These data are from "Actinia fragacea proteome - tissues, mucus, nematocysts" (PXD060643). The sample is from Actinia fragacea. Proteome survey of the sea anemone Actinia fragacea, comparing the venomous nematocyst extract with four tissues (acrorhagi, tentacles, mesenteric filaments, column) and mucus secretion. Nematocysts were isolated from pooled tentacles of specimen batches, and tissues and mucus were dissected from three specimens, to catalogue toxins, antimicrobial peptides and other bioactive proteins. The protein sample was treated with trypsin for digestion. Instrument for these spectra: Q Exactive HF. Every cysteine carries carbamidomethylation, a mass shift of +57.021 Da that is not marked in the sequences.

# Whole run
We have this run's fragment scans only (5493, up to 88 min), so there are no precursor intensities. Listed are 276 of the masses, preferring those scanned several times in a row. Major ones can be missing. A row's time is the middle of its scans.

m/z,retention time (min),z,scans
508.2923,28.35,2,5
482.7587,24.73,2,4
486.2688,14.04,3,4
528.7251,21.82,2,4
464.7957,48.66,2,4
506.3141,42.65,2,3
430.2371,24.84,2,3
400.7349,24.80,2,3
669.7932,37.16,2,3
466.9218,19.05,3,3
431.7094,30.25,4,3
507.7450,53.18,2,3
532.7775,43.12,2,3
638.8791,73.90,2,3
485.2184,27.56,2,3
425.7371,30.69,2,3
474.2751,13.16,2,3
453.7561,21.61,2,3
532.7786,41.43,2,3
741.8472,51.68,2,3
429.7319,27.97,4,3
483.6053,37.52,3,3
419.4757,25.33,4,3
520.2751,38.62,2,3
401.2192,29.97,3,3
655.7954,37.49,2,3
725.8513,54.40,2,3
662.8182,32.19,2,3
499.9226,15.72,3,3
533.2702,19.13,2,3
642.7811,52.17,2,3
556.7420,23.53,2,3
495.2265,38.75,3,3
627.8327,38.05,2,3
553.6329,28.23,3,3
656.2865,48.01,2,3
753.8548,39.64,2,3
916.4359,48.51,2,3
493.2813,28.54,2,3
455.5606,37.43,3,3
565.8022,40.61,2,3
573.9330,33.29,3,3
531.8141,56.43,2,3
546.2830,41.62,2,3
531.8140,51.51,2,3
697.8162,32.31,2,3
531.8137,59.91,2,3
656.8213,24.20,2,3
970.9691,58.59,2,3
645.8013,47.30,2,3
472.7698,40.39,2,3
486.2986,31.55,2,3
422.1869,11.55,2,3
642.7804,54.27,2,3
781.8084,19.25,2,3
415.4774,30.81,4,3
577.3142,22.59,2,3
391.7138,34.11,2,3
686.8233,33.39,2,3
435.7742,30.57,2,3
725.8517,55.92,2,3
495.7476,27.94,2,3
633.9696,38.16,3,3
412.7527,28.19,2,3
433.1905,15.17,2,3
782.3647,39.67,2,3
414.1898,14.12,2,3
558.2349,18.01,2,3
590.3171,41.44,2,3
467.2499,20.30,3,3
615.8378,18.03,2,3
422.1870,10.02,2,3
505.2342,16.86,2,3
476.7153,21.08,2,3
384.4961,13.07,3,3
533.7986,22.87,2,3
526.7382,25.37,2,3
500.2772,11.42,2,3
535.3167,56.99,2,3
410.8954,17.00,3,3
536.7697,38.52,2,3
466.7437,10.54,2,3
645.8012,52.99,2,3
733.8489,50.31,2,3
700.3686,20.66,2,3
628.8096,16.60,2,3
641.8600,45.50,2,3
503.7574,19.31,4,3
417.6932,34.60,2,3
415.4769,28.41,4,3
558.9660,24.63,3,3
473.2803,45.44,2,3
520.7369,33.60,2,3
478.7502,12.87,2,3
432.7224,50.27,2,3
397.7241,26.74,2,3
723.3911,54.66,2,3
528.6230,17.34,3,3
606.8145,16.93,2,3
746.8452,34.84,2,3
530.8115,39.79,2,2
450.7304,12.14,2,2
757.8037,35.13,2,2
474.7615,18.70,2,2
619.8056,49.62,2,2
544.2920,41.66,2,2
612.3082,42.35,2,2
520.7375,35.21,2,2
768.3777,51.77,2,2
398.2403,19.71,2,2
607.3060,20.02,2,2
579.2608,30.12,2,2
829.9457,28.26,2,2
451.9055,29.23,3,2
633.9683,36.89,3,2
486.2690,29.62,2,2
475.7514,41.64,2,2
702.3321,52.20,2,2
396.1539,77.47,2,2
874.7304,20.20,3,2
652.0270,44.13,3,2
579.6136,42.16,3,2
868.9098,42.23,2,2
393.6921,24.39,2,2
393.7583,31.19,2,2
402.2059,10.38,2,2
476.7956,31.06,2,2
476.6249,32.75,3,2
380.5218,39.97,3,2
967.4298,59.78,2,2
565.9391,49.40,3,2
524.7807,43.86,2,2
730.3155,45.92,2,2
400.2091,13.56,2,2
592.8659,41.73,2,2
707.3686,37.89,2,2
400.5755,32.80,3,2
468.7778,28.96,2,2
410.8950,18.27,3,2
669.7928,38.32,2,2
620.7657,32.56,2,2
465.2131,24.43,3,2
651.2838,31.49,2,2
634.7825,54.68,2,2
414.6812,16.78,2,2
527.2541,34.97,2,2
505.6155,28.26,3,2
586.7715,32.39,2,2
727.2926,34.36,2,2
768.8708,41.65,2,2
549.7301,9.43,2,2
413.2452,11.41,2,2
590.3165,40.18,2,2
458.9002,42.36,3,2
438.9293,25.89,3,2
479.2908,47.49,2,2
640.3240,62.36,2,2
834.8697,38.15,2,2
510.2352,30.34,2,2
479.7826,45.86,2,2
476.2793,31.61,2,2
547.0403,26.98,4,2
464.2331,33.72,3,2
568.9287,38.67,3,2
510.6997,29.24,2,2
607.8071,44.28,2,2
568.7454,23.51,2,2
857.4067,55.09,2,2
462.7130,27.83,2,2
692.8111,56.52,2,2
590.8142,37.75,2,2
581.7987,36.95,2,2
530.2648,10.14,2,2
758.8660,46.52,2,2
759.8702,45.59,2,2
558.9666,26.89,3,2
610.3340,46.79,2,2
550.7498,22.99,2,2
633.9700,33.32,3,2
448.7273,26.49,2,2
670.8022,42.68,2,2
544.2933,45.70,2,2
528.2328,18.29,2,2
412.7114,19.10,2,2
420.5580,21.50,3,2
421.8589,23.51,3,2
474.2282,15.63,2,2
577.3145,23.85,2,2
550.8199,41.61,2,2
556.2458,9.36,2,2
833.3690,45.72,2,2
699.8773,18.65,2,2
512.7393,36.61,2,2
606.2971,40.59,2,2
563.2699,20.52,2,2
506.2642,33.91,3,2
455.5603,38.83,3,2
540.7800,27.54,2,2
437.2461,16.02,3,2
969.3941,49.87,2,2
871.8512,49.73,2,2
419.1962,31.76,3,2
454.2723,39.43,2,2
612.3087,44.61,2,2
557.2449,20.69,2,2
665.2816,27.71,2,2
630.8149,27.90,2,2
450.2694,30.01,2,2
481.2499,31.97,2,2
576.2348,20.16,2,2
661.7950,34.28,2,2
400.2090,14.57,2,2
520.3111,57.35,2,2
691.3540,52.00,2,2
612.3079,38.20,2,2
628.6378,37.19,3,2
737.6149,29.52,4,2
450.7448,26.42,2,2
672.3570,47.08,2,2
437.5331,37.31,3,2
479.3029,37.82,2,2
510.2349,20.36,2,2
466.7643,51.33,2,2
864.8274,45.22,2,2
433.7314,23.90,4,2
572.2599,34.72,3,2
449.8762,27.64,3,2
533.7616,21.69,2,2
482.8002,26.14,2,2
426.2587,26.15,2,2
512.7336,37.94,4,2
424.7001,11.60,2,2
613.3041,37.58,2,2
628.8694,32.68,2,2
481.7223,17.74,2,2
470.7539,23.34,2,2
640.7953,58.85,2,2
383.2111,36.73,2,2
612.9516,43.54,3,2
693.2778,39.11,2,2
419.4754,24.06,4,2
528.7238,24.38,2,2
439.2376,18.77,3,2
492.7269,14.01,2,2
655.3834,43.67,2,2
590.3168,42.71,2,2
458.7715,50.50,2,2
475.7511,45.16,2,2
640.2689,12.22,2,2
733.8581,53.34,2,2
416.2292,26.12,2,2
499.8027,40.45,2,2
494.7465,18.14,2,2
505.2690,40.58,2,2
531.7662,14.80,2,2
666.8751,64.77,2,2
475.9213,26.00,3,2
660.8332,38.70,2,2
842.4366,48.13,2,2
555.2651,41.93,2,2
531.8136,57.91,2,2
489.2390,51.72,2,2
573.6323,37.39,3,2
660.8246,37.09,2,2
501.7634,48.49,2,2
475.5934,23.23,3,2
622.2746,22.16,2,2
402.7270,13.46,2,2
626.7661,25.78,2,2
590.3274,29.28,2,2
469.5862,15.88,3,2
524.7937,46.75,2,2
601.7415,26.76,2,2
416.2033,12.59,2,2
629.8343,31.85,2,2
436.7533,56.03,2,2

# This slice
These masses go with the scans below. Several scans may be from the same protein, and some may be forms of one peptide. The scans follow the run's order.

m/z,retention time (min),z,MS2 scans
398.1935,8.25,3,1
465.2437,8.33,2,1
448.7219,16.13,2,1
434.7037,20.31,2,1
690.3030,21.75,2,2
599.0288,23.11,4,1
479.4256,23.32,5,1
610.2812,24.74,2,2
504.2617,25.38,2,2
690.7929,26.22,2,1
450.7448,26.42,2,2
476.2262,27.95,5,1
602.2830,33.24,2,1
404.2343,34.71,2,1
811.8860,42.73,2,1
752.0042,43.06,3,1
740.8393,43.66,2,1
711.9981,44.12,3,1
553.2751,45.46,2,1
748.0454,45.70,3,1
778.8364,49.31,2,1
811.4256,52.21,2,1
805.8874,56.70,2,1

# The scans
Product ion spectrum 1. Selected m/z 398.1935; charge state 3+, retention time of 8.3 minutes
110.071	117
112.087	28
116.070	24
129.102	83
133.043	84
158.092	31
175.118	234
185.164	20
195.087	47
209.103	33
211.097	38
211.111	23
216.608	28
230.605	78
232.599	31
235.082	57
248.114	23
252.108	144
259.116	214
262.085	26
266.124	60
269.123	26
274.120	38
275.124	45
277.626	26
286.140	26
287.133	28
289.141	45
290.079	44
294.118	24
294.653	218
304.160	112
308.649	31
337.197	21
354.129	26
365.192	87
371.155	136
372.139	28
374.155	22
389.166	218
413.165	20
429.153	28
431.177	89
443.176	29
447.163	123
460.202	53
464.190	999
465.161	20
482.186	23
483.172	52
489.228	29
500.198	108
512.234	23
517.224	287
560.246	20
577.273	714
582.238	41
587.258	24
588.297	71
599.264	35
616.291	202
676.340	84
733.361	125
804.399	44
Rank 1: NHHAGVICER
Assignment confidence: firm, 99%
Source protein: LOW QUALITY PROTEIN: scavenger receptor cysteine-rich domain superfamily protein-like (LOC116287676, A0A6P8H440, Actinia tenebrosa)
Peak labels: imm(H) 110.071 | imm(R-NH3) 112.087 | imm(C(cam)) 133.043 | y1-NH3 158.092 | y1 175.118 | b3++ 195.087 | internal HA 209.103 | b4++ 230.605 | y3++ 232.599 | b2-NH3 235.082 | b2 252.108 | b5++ 259.116 | internal CE-CO 262.085 | internal HAG 266.124 | internal IC 274.120 | internal HH 275.124 | y2-NH3 287.133 | y4++ 289.141 | internal CE 290.079 | y2 304.160 | b6++ 308.649 | b7++ 365.192 | b3-H2O 371.155 | b3-NH3 372.139 | b3 389.166 | b4-NH3 443.176 | y3-NH3 447.163 | b4 460.202 | y3 464.190 | a5 489.228 | b5-NH3 500.198 | b5 517.224 | y4-NH3 560.246 | y4 577.273 | a6 588.297 | b6-NH3 599.264 | b6 616.291 | y5 676.340 | y6 733.361 | y7 804.399

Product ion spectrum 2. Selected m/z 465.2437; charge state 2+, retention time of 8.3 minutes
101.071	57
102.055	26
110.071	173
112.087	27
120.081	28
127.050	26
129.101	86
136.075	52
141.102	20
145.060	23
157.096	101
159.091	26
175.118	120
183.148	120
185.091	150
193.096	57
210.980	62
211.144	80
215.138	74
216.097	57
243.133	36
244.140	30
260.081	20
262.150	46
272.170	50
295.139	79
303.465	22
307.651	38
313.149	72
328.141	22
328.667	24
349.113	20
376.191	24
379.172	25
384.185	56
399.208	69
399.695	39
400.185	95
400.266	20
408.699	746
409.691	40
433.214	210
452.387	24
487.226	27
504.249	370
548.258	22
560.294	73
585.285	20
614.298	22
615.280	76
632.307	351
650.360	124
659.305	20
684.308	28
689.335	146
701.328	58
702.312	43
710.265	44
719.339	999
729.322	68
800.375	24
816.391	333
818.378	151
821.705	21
Rank 1: IPSQAGNSR
Assignment confidence: firm, 99%
Source protein: a variant or close relative of LOW QUALITY PROTEIN: scavenger receptor cysteine-rich domain superfamily protein-like (LOC116287676, A0A6P8H440, Actinia tenebrosa)
Peak labels: imm(Q) 101.071 | imm(R-NH3) 112.087 | internal PS-CO 157.096 | y1 175.118 | a2 183.148 | internal PS 185.091 | b2 211.144 | internal SQ 216.097 | y2-H2O 244.140 | y2 262.150 | internal PSQ-H2O 295.139 | y6-H2O++ 307.651 | internal PSQ 313.149 | y3 376.191 | internal PSQA 384.185 | y8-H2O++ 399.695 | y8-NH3++ 400.185 | y8++ 408.699 | y4 433.214 | y5-NH3 487.226 | y5 504.249 | y6-H2O 614.298 | y6-NH3 615.280 | y6 632.307 | y7-H2O 701.328 | y7-NH3 702.312 | y7 719.339 | y8 816.391

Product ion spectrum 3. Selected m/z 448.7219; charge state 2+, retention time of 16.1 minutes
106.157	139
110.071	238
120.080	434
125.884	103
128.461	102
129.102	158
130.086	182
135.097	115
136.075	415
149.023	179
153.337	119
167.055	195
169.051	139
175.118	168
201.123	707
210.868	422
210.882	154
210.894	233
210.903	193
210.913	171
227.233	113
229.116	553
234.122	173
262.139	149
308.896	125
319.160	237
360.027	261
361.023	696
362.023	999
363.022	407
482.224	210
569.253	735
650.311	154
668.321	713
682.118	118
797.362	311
Rank 1: VEVSYGDK
Assignment confidence: firm, 99%
Source protein: LOW QUALITY PROTEIN: scavenger receptor cysteine-rich domain superfamily protein-like (LOC116287676, A0A6P8H440, Actinia tenebrosa) (or a close relative)
Peak labels: y1-H2O 129.102 | y1-NH3 130.086 | imm(Y) 136.075 | a2 201.123 | b2 229.116 | y2 262.139 | y3 319.160 | y4 482.224 | y5 569.253 | y6-H2O 650.311 | y6 668.321 | y7 797.362

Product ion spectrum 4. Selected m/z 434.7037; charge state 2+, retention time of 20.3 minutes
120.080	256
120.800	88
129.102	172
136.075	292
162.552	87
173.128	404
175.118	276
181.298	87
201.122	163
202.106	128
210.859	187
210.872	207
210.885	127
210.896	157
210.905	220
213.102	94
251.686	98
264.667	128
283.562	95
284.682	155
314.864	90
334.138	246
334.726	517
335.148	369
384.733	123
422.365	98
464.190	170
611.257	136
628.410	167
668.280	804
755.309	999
Rank 1: LSGFECR
Assignment confidence: firm, 98%
Source protein: LOW QUALITY PROTEIN: scavenger receptor cysteine-rich domain superfamily protein-like (LOC116287676, A0A6P8H440, Actinia tenebrosa)
Peak labels: imm(F) 120.080 | a2 173.128 | y1 175.118 | b2 201.122 | internal GFE 334.138 | y2 335.148 | y3 464.190 | y4 611.257 | y5 668.280 | y6 755.309

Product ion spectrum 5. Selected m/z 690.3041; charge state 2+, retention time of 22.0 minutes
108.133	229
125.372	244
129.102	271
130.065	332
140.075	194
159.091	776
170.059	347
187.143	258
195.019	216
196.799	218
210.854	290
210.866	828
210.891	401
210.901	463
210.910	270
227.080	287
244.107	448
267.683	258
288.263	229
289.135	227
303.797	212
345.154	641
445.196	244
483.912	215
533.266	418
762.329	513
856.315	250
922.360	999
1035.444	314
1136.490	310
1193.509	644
Rank 1: WGTICNDGNSQK
Assignment confidence: firm, 99%
Source protein: a variant or close relative of LOW QUALITY PROTEIN: scavenger receptor cysteine-rich domain superfamily protein-like (LOC116287676, A0A6P8H440, Actinia tenebrosa)
Peak labels: y1-H2O 129.102 | imm(W) 159.091 | b2 244.107 | b3 345.154 | y5 533.266 | y7 762.329 | y8 922.360 | y9 1035.444 | y10 1136.490 | y11 1193.509

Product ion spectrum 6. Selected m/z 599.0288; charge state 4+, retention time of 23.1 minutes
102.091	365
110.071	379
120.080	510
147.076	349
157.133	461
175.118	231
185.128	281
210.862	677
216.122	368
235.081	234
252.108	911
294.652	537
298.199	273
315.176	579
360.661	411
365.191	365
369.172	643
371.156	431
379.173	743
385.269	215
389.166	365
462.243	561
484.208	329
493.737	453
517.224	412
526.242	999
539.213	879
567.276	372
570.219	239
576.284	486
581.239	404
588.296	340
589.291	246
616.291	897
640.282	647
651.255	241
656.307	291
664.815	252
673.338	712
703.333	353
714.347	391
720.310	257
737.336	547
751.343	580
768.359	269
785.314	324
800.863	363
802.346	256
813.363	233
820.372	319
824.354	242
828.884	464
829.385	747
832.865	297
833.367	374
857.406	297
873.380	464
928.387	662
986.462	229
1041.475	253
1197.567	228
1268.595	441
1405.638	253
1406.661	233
Compared with scan 1, this peptide measures about 1200.53 Da heavier. The peaks in common include that scan's b2, b3, b5, b6, b7++ and y1. Moved by the same mass, divided by the ion's charge: that scan's y3++ to 832.865 (y14++ here).
Rank 1: NHHAGVICERPGVNDPNFGM(ox)R
Assignment confidence: firm, 99%
Source protein: LOW QUALITY PROTEIN: scavenger receptor cysteine-rich domain superfamily protein-like (LOC116287676, A0A6P8H440, Actinia tenebrosa)
Peak labels: imm(H) 110.071 | imm(F) 120.080 | y1 175.118 | b2-NH3 235.081 | b2 252.108 | y3-CH4SO 315.176 | y6-NH3++ 360.661 | b7++ 365.191 | y6++ 369.172 | b3-H2O 371.156 | y3 379.173 | b3 389.166 | y4-CH4SO 462.243 | b5 517.224 | y4 526.242 | y5-CH4SO 576.284 | a6 588.296 | b6 616.291 | y5 640.282 | b12-NH3++ 656.307 | b12++ 664.815 | y6-CH4SO 673.338 | b13++ 714.347 | y6-NH3 720.310 | y6 737.336 | y14-CH4SO++ 800.863 | b15-NH3++ 820.372 | y14-NH3++ 824.354 | b15++ 828.884 | b15++ M+1 829.385 | y14++ 832.865 | y14++ M+1 833.367

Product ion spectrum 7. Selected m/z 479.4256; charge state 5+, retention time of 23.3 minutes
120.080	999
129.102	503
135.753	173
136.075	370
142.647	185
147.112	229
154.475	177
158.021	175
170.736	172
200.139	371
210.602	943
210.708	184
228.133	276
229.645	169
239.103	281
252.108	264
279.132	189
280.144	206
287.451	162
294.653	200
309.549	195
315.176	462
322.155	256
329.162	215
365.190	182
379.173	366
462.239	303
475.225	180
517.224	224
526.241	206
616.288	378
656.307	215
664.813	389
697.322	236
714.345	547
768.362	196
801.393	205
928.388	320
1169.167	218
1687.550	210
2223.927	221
Same neutral mass as scan 6, at another charge and at about the same time. Recurring here: scan 6's b2, b5, b6, b7++, b12++, b13++, y3 and y4.
Rank 1: NHHAGVICERPGVNDPNFGM(ox)R
Assignment confidence: good, 90%
Source protein: LOW QUALITY PROTEIN: scavenger receptor cysteine-rich domain superfamily protein-like (LOC116287676, A0A6P8H440, Actinia tenebrosa)
Peak labels: imm(F) 120.080 | internal AGV 228.133 | b2 252.108 | y3-CH4SO 315.176 | y2 322.155 | b7++ 365.190 | y3 379.173 | y4-CH4SO 462.239 | b5 517.224 | y4 526.241 | b6 616.288 | b12-NH3++ 656.307 | b12++ 664.813 | b13++ 714.345

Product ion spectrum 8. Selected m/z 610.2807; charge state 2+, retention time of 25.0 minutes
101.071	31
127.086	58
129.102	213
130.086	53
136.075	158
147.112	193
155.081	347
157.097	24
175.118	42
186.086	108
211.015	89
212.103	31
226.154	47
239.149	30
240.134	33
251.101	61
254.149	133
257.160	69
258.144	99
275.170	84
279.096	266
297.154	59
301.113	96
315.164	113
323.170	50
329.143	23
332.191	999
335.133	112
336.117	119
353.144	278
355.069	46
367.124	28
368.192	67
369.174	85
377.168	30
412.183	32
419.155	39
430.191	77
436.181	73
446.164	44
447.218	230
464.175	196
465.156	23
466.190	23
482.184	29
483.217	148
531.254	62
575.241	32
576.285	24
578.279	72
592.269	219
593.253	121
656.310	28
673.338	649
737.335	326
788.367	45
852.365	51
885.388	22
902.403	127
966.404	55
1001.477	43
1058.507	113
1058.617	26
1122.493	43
Relative to scan 6, the neutral mass is about 1173.54 Da lighter. Shared peaks include scan 6's y1, y6 and y6++.
Rank 1: PGVNDPNFGM(ox)R
Assignment confidence: good, 90%
Also possible: PGVNDP(ox)NFGMR [speculative, 10%]
The site of the modification is ambiguous.
Source protein: LOW QUALITY PROTEIN: scavenger receptor cysteine-rich domain superfamily protein-like (LOC116287676, A0A6P8H440, Actinia tenebrosa)
Peak labels (top candidate): a2 127.086 | b2 155.081 | y1 175.118 | a3 226.154 | b3 254.149 | b4 368.192 | y6++ 369.174 | b5-NH3 466.190 | b5 483.217 | y5-CH4SO 576.285 | parent-CH4SO++ 578.279 | y6-CH4SO 673.338 | y6 737.335 | y7-CH4SO 788.367 | y7 852.365 | y8-CH4SO 902.403 | y8 966.404 | y9-CH4SO 1001.477 | y10 1122.493

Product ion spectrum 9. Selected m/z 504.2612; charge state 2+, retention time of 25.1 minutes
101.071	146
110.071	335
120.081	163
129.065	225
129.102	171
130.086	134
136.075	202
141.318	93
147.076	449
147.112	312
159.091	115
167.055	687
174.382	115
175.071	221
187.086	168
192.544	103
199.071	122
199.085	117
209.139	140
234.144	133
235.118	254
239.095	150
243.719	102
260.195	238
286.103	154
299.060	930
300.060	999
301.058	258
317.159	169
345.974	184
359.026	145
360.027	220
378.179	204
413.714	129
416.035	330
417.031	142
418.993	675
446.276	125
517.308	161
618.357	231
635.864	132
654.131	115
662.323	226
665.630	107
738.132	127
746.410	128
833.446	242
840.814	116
Rank 1: SSSQTAWLK
Assignment confidence: firm, 99%
Source protein: a variant or close relative of LOW QUALITY PROTEIN: scavenger receptor cysteine-rich domain superfamily protein-like (LOC116287676, A0A6P8H440, Actinia tenebrosa)
Peak labels: imm(Q) 101.071 | y1-H2O 129.102 | y1-NH3 130.086 | a2 147.076 | y1 147.112 | imm(W) 159.091 | b2 175.071 | y2 260.195 | y3 446.276 | y4 517.308 | y5 618.357 | y6 746.410 | y7 833.446

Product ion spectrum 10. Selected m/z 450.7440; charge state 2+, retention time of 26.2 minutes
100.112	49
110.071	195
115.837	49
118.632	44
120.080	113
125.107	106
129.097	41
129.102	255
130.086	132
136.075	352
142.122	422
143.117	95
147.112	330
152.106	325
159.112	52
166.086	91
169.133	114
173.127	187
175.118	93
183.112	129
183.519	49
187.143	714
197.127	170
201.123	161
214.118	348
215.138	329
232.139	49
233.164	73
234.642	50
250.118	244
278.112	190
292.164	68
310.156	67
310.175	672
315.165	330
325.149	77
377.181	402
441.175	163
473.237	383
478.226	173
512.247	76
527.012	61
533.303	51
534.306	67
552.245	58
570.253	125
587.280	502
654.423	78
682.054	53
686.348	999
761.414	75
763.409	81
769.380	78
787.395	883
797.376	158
Rank 1: LTVNYYK
Assignment confidence: firm, 99%
Source protein: LOW QUALITY PROTEIN: scavenger receptor cysteine-rich domain superfamily protein-like (LOC116287676, A0A6P8H440, Actinia tenebrosa)
Peak labels: y1-H2O 129.102 | y1-NH3 130.086 | imm(Y) 136.075 | y1 147.112 | internal TV-CO 173.127 | internal TV-H2O 183.112 | a2 187.143 | b2-H2O 197.127 | internal TV 201.123 | internal VN 214.118 | b2 215.138 | internal NY-CO 250.118 | internal NY 278.112 | y2-H2O 292.164 | y2 310.175 | internal TVN 315.165 | internal VNY 377.181 | internal NYY 441.175 | y3 473.237 | internal TVNY 478.226 | y4-NH3 570.253 | y4 587.280 | y5 686.348 | y6-H2O 769.380 | y6 787.395

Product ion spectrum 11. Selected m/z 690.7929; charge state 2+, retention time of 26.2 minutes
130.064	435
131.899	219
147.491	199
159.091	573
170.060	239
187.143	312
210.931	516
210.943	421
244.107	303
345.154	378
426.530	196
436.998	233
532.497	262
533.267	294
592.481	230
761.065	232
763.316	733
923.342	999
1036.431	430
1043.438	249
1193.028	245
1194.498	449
Relative to scan 5, the neutral mass is about 0.98 Da heavier. Shared peaks include that scan's b2, b3 and y5. Moved by the same mass: scan 5's y7 to 763.316, y8 to 923.342, y9 to 1036.431, y11 to 1194.498.
Rank 1: WGTICN(deam)DGNSQK
Assignment confidence: good, 90%
Source protein: a variant or close relative of LOW QUALITY PROTEIN: scavenger receptor cysteine-rich domain superfamily protein-like (LOC116287676, A0A6P8H440, Actinia tenebrosa)
Peak labels: imm(W) 159.091 | b2 244.107 | b3 345.154 | y5 533.267 | y7 763.316 | y8 923.342 | y9 1036.431 | y11 1194.498

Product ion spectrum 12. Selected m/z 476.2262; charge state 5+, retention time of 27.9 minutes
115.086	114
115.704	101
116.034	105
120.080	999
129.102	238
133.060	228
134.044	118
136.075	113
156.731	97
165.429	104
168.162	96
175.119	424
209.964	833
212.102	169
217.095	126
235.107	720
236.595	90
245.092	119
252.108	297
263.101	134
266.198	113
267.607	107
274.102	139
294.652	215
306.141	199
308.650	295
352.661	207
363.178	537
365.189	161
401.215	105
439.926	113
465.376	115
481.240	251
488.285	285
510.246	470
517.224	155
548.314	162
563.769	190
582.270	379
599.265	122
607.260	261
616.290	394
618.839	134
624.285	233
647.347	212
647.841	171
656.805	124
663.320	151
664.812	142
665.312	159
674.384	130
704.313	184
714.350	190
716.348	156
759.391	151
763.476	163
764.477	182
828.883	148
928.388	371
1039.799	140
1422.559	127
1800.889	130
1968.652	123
Against scan 6, this peptide measures about 15.99 Da lighter. Shared peaks include that scan's b2, b5, b6, b7++, b12++, b13++, b15++ and y1. Shifted by that mass: scan 6's y3 to 363.178, y4 to 510.246, y5 to 624.285.
Rank 1: NHHAGVICERPGVNDPNFGMR
Assignment confidence: firm, 99%
Source protein: LOW QUALITY PROTEIN: scavenger receptor cysteine-rich domain superfamily protein-like (LOC116287676, A0A6P8H440, Actinia tenebrosa)
Peak labels: imm(F) 120.080 | y1 175.119 | b2 252.108 | b6++ 308.650 | y6-NH3++ 352.661 | y3 363.178 | b7++ 365.189 | y4 510.246 | b5 517.224 | b6-NH3 599.265 | y5-NH3 607.260 | b6 616.290 | y5 624.285 | b12++ 664.812 | b12++ M+1 665.312 | y6-NH3 704.313 | b13++ 714.350 | b15++ 828.883

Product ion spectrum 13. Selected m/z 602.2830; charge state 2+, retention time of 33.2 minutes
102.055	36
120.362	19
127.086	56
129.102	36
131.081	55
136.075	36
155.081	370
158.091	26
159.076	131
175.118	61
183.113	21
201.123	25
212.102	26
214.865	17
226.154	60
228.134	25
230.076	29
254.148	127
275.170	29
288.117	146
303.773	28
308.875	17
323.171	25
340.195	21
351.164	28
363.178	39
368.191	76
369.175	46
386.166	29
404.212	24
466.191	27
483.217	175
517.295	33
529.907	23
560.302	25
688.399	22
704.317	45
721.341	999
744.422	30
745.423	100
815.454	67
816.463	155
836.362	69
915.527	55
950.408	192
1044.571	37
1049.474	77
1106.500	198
Relative to scan 8, this peptide measures about 16.00 Da lighter. Recurring here: scan 8's b2, b3, b4, b5 and y1. Moved by the same mass: scan 8's y6 to 721.341, y7 to 836.362, y8 to 950.408, y10 to 1106.500.
Rank 1: PGVNDPNFGMR
Assignment confidence: firm, 99%
Source protein: LOW QUALITY PROTEIN: scavenger receptor cysteine-rich domain superfamily protein-like (LOC116287676, A0A6P8H440, Actinia tenebrosa)
Peak labels: a2 127.086 | b2 155.081 | y1-NH3 158.091 | y1 175.118 | internal PN 212.102 | a3 226.154 | internal ND 230.076 | b3 254.148 | a4 340.195 | b4-NH3 351.164 | y3 363.178 | b4 368.191 | internal GVND 386.166 | b5-NH3 466.191 | b5 483.217 | y6-NH3 704.317 | y6 721.341 | y7 836.362 | y8 950.408 | y9 1049.474 | y10 1106.500

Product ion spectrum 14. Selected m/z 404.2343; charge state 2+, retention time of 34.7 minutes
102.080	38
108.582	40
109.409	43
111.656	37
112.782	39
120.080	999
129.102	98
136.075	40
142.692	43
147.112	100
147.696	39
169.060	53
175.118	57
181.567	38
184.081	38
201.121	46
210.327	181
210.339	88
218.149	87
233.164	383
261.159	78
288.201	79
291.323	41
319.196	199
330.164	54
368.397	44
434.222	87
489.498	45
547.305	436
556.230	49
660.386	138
Rank 1: FLLDTAK
Assignment confidence: firm, 99%
Source protein: Zinc finger ZZ-type and EF-hand domain-containing protein 1-like (LOC116302687, A0A6P8IM40, Actinia tenebrosa)
Peak labels: imm(F) 120.080 | y1-H2O 129.102 | y1 147.112 | y2-NH3 201.121 | y2 218.149 | a2 233.164 | b2 261.159 | y3 319.196 | internal LDT 330.164 | y4 434.222 | y5 547.305 | y6 660.386

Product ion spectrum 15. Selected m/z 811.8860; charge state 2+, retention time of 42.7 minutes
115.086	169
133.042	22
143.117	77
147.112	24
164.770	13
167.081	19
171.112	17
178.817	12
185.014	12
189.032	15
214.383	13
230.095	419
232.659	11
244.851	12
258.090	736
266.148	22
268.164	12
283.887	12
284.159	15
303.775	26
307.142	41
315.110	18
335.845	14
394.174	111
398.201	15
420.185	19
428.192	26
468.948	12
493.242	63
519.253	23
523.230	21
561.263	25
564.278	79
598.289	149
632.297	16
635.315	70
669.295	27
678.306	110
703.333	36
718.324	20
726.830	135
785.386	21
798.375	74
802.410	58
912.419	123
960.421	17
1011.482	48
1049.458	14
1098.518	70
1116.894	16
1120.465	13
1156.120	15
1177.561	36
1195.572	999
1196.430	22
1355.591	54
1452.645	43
Rank 1: GLPCPSVNYAGVTCK
Assignment confidence: firm, 99%
Source protein: LOW QUALITY PROTEIN: scavenger receptor cysteine-rich domain superfamily protein-like (LOC116287676, A0A6P8H440, Actinia tenebrosa)
Peak labels: imm(C(cam)) 133.042 | a2 143.117 | y1 147.112 | b2 171.112 | internal PC-CO 230.095 | internal PC 258.090 | internal PSV-H2O 266.148 | b3 268.164 | internal PSV 284.159 | y2 307.142 | internal PSVN 398.201 | b4 428.192 | internal PSVNY 561.263 | y5 564.278 | y11++ 598.289 | internal PSVNYA 632.297 | y6 635.315 | y12-H2O++ 669.295 | y12++ 678.306 | y13++ 726.830 | y7 798.375 | y8 912.419 | y9 1011.482 | y10 1098.518 | y11-H2O 1177.561 | y11 1195.572 | y12 1355.591 | y13 1452.645

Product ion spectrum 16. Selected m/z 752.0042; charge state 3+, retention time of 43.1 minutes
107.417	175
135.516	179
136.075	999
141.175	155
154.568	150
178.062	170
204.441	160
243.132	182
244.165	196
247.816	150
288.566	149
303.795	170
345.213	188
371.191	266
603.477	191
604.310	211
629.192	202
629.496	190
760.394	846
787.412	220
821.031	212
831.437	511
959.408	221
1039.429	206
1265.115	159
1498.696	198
Rank 1: LEQVNTCEGDNYAGVVCTPK
Assignment confidence: good, 90%
Source protein: a variant or close relative of LOW QUALITY PROTEIN: scavenger receptor cysteine-rich domain superfamily protein-like (LOC116287676, A0A6P8H440, Actinia tenebrosa)
Peak labels: imm(Y) 136.075 | b2 243.132 | y2 244.165 | y3 345.213 | b3 371.191 | y5 604.310 | y7 760.394 | y8 831.437

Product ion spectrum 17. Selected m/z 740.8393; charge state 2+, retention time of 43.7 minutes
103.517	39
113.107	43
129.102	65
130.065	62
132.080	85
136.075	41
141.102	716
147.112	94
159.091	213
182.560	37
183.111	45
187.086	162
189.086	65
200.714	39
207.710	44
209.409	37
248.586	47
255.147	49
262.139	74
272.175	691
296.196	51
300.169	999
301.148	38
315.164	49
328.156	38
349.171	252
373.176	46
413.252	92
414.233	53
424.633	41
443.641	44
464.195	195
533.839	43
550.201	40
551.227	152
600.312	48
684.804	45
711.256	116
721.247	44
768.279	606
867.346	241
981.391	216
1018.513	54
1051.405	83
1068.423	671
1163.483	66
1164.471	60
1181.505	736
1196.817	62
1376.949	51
Rank 1: IWLSNVGCSN(deam)SDK
Assignment confidence: firm, 99%
Source protein: a variant or close relative of LOW QUALITY PROTEIN: scavenger receptor cysteine-rich domain superfamily protein-like (LOC116287676, A0A6P8H440, Actinia tenebrosa)
Peak labels: y1-H2O 129.102 | y1 147.112 | imm(W) 159.091 | y2 262.139 | a2 272.175 | b2 300.169 | internal SNV 301.148 | internal LSN 315.164 | y3 349.171 | b3 413.252 | internal LSNV 414.233 | y4 464.195 | y5 551.227 | y6 711.256 | y7 768.279 | y8 867.346 | y9 981.391 | y10-NH3 1051.405 | y10 1068.423 | y11-NH3 1164.471 | y11 1181.505

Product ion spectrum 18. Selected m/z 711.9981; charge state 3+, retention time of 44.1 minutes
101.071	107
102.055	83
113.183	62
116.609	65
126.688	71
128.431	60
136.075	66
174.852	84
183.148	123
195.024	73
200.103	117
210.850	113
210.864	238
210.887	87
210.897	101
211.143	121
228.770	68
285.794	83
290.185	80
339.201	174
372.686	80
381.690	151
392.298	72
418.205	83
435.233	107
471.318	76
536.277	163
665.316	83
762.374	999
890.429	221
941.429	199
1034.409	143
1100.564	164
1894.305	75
Rank 1: AQGNDGFTNEPLQPETPYR
Assignment confidence: good, 90%
Source protein: a variant or close relative of LOW QUALITY PROTEIN: scavenger receptor cysteine-rich domain superfamily protein-like (LOC116287676, A0A6P8H440, Actinia tenebrosa)
Peak labels: imm(Q) 101.071 | imm(E) 102.055 | imm(Y) 136.075 | internal PL-CO 183.148 | b2 200.103 | internal PL 211.143 | internal PLQ 339.201 | y6-H2O++ 372.686 | y6++ 381.690 | y3-NH3 418.205 | y3 435.233 | y4 536.277 | y5 665.316 | y6 762.374 | y7 890.429 | b10 1034.409 | y9 1100.564

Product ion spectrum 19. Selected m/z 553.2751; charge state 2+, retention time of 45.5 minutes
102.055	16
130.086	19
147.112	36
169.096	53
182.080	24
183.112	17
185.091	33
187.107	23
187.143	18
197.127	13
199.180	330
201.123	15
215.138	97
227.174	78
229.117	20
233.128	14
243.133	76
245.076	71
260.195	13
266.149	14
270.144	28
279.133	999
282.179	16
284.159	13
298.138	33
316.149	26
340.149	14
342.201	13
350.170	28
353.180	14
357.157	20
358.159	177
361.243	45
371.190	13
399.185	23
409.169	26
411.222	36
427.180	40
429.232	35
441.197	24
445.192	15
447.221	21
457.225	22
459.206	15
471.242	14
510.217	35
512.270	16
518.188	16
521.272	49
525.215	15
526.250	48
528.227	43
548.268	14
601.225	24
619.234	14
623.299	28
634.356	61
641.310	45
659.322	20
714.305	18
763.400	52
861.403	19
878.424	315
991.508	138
Rank 1: LEDVTTPAPY
Assignment confidence: firm, 99%
Source protein: LOW QUALITY PROTEIN: scavenger receptor cysteine-rich domain superfamily protein-like (LOC116287676, A0A6P8H440, Actinia tenebrosa)
Peak labels: imm(E) 102.055 | internal PA 169.096 | y1 182.080 | internal VT-H2O 183.112 | internal VT 201.123 | a2 215.138 | b2 243.133 | internal ED 245.076 | internal PAP 266.149 | internal TPA 270.144 | y2 279.133 | internal DVT-H2O 298.138 | internal DVT 316.149 | b3-H2O 340.149 | y3 350.170 | b3 358.159 | internal TTPA 371.190 | a4 429.232 | internal EDVT 445.192 | y4 447.221 | b4 457.225 | y5 548.268 | b6-H2O 641.310 | b6 659.322

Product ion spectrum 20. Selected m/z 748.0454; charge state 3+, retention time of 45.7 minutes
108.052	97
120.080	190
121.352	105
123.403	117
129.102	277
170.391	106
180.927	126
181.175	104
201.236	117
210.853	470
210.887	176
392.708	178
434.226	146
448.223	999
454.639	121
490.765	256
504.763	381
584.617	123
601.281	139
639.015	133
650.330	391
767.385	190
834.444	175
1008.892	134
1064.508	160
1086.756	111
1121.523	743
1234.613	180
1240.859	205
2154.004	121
Rank 1: KADAPHFQIIGN(deam)DAITDSTVK
Assignment confidence: good, 85%
Source protein: a variant or close relative of LOW QUALITY PROTEIN: scavenger receptor cysteine-rich domain superfamily protein-like (LOC116287676, A0A6P8H440, Actinia tenebrosa)
Peak labels: imm(F) 120.080 | y1-H2O 129.102 | b8++ 448.223 | b9++ 504.763 | y6 650.330 | b7 767.385 | y8 834.444 | y10 1064.508 | y11 1121.523 | y12 1234.613

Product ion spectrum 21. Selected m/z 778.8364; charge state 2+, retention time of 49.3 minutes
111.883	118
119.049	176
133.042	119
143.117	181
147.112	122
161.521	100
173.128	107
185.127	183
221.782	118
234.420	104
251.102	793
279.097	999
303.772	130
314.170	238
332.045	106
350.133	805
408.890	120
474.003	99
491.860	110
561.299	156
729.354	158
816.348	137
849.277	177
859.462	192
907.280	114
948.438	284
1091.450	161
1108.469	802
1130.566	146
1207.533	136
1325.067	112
Rank 1: unassigned

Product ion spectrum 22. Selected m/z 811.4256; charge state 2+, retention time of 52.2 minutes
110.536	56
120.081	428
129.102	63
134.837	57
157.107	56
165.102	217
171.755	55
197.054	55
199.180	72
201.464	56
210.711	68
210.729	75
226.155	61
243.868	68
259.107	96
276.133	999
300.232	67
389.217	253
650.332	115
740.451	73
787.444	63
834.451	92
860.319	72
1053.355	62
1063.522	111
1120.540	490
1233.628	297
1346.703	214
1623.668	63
Rank 1: FQIIGNDAITDSTVK
Assignment confidence: tentative, 45%
Also possible: FQILGNDAITDSTVK [tentative, 45%]
These differ only by I and L, which have the same mass.
Source protein: LOW QUALITY PROTEIN: scavenger receptor cysteine-rich domain superfamily protein-like (LOC116287676, A0A6P8H440, Actinia tenebrosa)
Peak labels (top candidate): imm(F) 120.081 | y1-H2O 129.102 | b2-NH3 259.107 | b2 276.133 | b3 389.217 | y6 650.332 | y8 834.451 | y10 1063.522 | y11 1120.540 | y12 1233.628 | y13 1346.703

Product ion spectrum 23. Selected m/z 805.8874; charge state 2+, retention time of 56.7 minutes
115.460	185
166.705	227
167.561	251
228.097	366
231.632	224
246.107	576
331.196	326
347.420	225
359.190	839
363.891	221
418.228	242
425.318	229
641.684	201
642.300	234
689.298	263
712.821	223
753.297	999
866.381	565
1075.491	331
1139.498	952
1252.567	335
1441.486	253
Rank 1: TSGLISWLGNM(ox)QCK
Assignment confidence: good, 90%
Source protein: LOW QUALITY PROTEIN: scavenger receptor cysteine-rich domain superfamily protein-like (LOC116287676, A0A6P8H440, Actinia tenebrosa)
Peak labels: b3-H2O 228.097 | b3 246.107 | a4 331.196 | b4 359.190 | y6-CH4SO 689.298 | y6 753.297 | y7 866.381 | y9-CH4SO 1075.491 | y9 1139.498 | y10 1252.567

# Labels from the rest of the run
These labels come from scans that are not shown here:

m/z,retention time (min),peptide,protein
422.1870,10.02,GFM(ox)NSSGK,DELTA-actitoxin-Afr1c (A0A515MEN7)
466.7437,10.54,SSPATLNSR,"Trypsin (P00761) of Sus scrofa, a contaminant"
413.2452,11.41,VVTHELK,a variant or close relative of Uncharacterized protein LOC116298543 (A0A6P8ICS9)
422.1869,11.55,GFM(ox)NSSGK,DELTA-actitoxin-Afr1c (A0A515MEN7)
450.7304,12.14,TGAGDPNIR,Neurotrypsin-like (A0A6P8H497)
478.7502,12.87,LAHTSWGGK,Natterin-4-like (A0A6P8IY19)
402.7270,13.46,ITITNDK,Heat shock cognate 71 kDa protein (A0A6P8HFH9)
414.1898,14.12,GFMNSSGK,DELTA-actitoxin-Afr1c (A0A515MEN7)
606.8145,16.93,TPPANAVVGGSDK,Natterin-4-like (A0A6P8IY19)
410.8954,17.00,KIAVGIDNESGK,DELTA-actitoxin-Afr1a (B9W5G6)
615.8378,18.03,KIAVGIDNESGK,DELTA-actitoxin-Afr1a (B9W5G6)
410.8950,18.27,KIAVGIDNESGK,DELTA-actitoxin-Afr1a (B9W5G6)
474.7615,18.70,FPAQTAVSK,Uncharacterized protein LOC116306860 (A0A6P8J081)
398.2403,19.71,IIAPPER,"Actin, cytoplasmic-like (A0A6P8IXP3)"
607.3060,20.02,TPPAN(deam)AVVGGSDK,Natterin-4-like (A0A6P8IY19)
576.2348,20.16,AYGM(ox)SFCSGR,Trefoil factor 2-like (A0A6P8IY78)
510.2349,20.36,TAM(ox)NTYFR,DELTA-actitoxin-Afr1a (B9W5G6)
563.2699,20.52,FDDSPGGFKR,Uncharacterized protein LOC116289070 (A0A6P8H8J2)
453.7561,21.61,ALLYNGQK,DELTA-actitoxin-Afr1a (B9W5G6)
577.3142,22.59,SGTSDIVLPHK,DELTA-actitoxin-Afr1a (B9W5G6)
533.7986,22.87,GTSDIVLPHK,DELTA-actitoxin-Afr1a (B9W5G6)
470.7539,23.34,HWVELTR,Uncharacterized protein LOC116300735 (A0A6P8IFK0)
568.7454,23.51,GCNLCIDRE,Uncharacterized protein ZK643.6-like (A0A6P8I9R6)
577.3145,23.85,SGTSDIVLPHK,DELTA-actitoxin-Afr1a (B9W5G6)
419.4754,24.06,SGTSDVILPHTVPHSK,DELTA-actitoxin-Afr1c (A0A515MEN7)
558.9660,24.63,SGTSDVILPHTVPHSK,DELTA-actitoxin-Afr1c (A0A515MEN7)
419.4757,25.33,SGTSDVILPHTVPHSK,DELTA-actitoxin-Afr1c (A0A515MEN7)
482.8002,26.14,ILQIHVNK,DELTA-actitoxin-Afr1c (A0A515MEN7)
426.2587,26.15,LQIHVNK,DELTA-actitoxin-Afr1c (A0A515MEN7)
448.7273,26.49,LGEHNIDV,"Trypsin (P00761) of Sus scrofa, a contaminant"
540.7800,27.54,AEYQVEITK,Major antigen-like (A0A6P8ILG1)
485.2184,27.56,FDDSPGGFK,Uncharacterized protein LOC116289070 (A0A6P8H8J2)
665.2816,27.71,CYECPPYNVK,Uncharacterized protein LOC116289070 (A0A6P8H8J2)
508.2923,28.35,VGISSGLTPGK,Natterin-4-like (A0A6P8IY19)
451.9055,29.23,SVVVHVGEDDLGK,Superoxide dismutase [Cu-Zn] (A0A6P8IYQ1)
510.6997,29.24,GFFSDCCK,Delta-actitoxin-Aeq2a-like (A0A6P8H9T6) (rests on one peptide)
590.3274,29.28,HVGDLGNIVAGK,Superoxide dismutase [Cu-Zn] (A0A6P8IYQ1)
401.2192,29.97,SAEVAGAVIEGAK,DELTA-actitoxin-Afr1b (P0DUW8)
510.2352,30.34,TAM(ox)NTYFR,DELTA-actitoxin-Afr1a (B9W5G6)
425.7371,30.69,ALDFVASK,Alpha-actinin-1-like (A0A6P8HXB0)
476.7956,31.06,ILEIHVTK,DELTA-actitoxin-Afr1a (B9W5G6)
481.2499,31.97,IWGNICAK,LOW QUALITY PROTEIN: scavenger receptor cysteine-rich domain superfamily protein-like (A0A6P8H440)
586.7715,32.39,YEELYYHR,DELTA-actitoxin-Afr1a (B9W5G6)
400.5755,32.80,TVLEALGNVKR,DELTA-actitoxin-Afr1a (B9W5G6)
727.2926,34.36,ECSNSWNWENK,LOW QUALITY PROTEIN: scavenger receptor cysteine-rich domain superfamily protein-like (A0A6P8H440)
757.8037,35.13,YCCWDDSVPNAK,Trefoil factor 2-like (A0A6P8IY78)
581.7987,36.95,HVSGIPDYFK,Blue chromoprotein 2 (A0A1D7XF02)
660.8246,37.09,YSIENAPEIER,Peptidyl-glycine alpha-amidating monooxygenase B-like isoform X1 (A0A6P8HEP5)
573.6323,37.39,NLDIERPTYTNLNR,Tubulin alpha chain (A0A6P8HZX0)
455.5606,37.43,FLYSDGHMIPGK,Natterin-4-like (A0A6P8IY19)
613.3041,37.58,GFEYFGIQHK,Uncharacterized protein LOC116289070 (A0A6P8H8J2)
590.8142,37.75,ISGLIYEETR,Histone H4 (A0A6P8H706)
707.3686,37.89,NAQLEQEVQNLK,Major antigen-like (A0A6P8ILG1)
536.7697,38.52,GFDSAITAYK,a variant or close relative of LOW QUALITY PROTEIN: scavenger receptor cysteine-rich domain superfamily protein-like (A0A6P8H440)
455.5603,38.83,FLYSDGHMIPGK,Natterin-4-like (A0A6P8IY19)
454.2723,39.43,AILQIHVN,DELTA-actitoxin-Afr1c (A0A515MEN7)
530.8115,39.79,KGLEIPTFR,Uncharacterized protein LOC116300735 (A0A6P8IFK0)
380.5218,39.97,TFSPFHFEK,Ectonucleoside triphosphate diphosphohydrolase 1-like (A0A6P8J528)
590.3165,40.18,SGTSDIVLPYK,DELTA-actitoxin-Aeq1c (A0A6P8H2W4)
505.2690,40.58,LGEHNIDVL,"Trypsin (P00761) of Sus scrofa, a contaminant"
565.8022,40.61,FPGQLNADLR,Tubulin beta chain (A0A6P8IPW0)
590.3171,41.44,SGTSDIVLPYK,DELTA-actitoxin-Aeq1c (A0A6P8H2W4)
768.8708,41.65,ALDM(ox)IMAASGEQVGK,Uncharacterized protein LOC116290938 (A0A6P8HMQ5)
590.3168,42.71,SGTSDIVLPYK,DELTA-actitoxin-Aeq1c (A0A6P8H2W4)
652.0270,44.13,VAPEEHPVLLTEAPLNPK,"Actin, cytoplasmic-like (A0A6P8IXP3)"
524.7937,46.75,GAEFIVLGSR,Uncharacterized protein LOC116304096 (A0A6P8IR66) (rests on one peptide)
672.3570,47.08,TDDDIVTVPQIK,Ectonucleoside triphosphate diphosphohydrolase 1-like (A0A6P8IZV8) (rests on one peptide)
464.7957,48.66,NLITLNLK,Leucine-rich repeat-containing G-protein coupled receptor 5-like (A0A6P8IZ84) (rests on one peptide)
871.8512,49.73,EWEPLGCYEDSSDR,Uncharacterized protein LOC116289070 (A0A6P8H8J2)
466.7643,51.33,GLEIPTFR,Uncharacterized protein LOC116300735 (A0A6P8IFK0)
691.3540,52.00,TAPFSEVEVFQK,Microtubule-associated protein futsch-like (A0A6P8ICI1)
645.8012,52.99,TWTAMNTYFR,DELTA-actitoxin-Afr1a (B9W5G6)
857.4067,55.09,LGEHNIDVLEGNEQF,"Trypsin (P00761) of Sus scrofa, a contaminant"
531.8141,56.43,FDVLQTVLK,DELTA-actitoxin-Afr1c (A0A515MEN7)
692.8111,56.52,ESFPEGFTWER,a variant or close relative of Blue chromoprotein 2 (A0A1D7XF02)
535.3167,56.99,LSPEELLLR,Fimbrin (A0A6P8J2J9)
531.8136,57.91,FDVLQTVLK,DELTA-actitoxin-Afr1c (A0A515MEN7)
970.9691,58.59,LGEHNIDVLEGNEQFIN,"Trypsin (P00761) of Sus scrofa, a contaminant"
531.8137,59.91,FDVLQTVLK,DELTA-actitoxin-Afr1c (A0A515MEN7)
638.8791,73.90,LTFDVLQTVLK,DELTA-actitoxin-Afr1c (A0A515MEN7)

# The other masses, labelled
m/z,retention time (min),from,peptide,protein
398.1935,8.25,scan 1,NHHAGVICER,LOW QUALITY PROTEIN: scavenger receptor cysteine-rich domain superfamily protein-like (A0A6P8H440)
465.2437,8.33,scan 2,IPSQAGNSR,a variant or close relative of LOW QUALITY PROTEIN: scavenger receptor cysteine-rich domain superfamily protein-like (A0A6P8H440)
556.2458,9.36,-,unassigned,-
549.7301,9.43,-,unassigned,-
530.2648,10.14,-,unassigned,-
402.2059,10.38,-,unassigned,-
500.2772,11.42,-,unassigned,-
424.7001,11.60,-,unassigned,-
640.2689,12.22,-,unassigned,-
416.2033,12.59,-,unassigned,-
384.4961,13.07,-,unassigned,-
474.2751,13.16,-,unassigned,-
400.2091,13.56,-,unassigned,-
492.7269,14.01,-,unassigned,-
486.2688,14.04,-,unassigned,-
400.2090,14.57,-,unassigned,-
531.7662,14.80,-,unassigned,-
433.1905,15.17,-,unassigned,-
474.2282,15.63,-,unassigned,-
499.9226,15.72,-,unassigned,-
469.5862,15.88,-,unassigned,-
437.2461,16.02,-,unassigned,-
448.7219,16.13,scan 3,VEVSYGDK,LOW QUALITY PROTEIN: scavenger receptor cysteine-rich domain superfamily protein-like (A0A6P8H440) (or a close relative)
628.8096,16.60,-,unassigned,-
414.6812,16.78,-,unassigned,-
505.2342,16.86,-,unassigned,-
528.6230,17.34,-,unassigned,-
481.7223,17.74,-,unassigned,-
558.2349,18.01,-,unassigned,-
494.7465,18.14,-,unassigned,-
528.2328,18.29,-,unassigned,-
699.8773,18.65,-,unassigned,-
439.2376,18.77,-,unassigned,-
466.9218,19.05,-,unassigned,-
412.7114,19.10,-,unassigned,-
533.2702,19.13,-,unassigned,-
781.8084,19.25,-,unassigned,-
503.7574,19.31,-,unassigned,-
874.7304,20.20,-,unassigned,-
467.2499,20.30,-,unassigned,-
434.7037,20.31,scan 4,LSGFECR,LOW QUALITY PROTEIN: scavenger receptor cysteine-rich domain superfamily protein-like (A0A6P8H440)
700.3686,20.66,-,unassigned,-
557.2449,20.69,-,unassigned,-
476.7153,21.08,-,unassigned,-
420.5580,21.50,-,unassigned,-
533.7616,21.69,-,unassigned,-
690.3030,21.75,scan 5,WGTICNDGNSQK,a variant or close relative of LOW QUALITY PROTEIN: scavenger receptor cysteine-rich domain superfamily protein-like (A0A6P8H440)
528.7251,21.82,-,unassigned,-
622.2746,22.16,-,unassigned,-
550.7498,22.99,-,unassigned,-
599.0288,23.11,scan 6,NHHAGVICERPGVNDPNFGM(ox)R,LOW QUALITY PROTEIN: scavenger receptor cysteine-rich domain superfamily protein-like (A0A6P8H440)
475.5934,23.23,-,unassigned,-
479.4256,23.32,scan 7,NHHAGVICERPGVNDPNFGM(ox)R,LOW QUALITY PROTEIN: scavenger receptor cysteine-rich domain superfamily protein-like (A0A6P8H440)
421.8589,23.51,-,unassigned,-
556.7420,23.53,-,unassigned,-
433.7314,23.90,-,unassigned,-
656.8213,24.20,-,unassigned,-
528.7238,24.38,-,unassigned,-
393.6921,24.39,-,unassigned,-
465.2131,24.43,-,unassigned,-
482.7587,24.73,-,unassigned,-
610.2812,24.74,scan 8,PGVNDPNFGM(ox)R (site uncertain),LOW QUALITY PROTEIN: scavenger receptor cysteine-rich domain superfamily protein-like (A0A6P8H440)
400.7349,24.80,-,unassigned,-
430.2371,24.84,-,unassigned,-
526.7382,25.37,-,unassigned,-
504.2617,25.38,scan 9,SSSQTAWLK,a variant or close relative of LOW QUALITY PROTEIN: scavenger receptor cysteine-rich domain superfamily protein-like (A0A6P8H440)
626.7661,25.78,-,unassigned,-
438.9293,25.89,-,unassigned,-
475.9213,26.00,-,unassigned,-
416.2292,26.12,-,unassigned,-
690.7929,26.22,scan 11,WGTICN(deam)DGNSQK,a variant or close relative of LOW QUALITY PROTEIN: scavenger receptor cysteine-rich domain superfamily protein-like (A0A6P8H440)
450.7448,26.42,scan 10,LTVNYYK,LOW QUALITY PROTEIN: scavenger receptor cysteine-rich domain superfamily protein-like (A0A6P8H440)
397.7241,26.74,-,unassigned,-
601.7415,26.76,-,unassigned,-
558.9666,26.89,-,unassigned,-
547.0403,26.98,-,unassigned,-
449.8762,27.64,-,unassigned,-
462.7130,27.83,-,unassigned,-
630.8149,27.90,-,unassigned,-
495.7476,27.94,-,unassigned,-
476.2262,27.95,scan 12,NHHAGVICERPGVNDPNFGMR,LOW QUALITY PROTEIN: scavenger receptor cysteine-rich domain superfamily protein-like (A0A6P8H440)
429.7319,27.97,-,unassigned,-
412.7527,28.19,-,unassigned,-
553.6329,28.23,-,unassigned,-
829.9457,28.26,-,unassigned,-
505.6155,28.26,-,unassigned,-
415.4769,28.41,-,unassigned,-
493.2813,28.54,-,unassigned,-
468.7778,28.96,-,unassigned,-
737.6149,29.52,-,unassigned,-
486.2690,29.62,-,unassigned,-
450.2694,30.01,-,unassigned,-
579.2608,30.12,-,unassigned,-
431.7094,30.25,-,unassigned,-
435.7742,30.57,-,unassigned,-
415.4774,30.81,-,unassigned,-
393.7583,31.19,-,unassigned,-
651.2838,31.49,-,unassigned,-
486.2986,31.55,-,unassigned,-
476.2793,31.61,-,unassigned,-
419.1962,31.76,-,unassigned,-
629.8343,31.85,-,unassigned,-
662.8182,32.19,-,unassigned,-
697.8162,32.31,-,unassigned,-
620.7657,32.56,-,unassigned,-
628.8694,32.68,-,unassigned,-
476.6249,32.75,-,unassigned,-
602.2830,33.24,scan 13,PGVNDPNFGMR,LOW QUALITY PROTEIN: scavenger receptor cysteine-rich domain superfamily protein-like (A0A6P8H440)
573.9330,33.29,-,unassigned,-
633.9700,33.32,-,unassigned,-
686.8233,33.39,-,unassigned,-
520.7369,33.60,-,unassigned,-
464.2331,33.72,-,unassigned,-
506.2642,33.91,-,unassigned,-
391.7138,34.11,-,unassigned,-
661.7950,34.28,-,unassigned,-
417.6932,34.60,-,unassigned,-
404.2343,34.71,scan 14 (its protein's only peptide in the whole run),FLLDTAK,Zinc finger ZZ-type and EF-hand domain-containing protein 1-like (A0A6P8IM40) (rests on one peptide)
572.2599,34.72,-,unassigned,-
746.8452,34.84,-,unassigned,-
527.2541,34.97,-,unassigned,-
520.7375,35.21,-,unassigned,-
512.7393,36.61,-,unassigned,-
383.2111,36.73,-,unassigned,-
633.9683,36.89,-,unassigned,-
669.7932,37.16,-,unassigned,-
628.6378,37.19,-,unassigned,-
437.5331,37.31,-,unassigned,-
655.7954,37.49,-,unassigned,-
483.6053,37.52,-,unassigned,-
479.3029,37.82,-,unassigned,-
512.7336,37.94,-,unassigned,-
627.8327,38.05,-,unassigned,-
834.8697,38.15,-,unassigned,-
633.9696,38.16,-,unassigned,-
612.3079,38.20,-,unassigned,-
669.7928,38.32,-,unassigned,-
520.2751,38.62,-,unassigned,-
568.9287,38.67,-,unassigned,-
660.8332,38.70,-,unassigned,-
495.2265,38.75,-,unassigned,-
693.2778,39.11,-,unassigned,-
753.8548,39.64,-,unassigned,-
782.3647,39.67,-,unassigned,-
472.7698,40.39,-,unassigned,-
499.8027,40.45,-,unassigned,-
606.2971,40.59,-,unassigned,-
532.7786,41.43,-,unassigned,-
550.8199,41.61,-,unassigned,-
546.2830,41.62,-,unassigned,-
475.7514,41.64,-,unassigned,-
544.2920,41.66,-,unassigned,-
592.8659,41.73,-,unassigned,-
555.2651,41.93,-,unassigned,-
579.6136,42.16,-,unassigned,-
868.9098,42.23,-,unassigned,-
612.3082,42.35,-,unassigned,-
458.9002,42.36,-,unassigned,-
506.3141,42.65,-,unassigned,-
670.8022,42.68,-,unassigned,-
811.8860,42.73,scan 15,GLPCPSVNYAGVTCK,LOW QUALITY PROTEIN: scavenger receptor cysteine-rich domain superfamily protein-like (A0A6P8H440)
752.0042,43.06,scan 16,LEQVNTCEGDNYAGVVCTPK,a variant or close relative of LOW QUALITY PROTEIN: scavenger receptor cysteine-rich domain superfamily protein-like (A0A6P8H440)
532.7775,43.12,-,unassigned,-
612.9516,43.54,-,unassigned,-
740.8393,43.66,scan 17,IWLSNVGCSN(deam)SDK,a variant or close relative of LOW QUALITY PROTEIN: scavenger receptor cysteine-rich domain superfamily protein-like (A0A6P8H440)
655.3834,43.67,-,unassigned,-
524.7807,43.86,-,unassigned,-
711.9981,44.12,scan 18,AQGNDGFTNEPLQPETPYR,a variant or close relative of LOW QUALITY PROTEIN: scavenger receptor cysteine-rich domain superfamily protein-like (A0A6P8H440)
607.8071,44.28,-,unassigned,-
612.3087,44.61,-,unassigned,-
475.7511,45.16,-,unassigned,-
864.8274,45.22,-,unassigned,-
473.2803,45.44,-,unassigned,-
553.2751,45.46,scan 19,LEDVTTPAPY,LOW QUALITY PROTEIN: scavenger receptor cysteine-rich domain superfamily protein-like (A0A6P8H440)
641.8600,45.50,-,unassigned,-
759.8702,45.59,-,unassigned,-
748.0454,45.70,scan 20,KADAPHFQIIGN(deam)DAITDSTVK,a variant or close relative of LOW QUALITY PROTEIN: scavenger receptor cysteine-rich domain superfamily protein-like (A0A6P8H440)
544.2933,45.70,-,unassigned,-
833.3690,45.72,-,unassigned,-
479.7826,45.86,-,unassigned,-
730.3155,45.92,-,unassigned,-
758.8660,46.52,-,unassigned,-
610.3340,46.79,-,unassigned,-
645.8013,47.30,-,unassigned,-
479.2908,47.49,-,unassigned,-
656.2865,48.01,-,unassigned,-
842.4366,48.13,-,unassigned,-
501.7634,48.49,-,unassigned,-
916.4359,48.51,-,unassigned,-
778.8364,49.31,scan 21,unassigned,-
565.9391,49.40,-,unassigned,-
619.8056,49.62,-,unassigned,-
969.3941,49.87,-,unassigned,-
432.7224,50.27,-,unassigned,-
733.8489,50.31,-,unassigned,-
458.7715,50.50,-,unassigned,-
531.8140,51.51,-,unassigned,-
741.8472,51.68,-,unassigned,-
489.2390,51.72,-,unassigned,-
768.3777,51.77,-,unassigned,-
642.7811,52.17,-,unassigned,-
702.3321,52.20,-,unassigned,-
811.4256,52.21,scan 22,FQIIGNDAITDSTVK (I or L uncertain),LOW QUALITY PROTEIN: scavenger receptor cysteine-rich domain superfamily protein-like (A0A6P8H440)
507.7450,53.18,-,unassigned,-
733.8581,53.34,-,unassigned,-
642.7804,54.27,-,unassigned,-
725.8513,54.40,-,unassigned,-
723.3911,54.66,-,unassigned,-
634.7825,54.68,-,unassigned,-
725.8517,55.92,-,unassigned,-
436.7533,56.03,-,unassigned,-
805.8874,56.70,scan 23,TSGLISWLGNM(ox)QCK,LOW QUALITY PROTEIN: scavenger receptor cysteine-rich domain superfamily protein-like (A0A6P8H440)
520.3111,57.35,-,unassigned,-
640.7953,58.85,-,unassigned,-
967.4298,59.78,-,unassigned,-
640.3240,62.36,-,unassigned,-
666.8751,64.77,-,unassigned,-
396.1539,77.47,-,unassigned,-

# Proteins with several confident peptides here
- Scans 1, 2, 3, 4, 5, 6, 7, 8, 9, 10, 11, 12, 13, 15, 16, 17, 18, 19, 20, 22 and 23: 17 peptides of LOW QUALITY PROTEIN: scavenger receptor cysteine-rich domain superfamily protein-like (LOC116287676, A0A6P8H440, Actinia tenebrosa) or of its close relatives.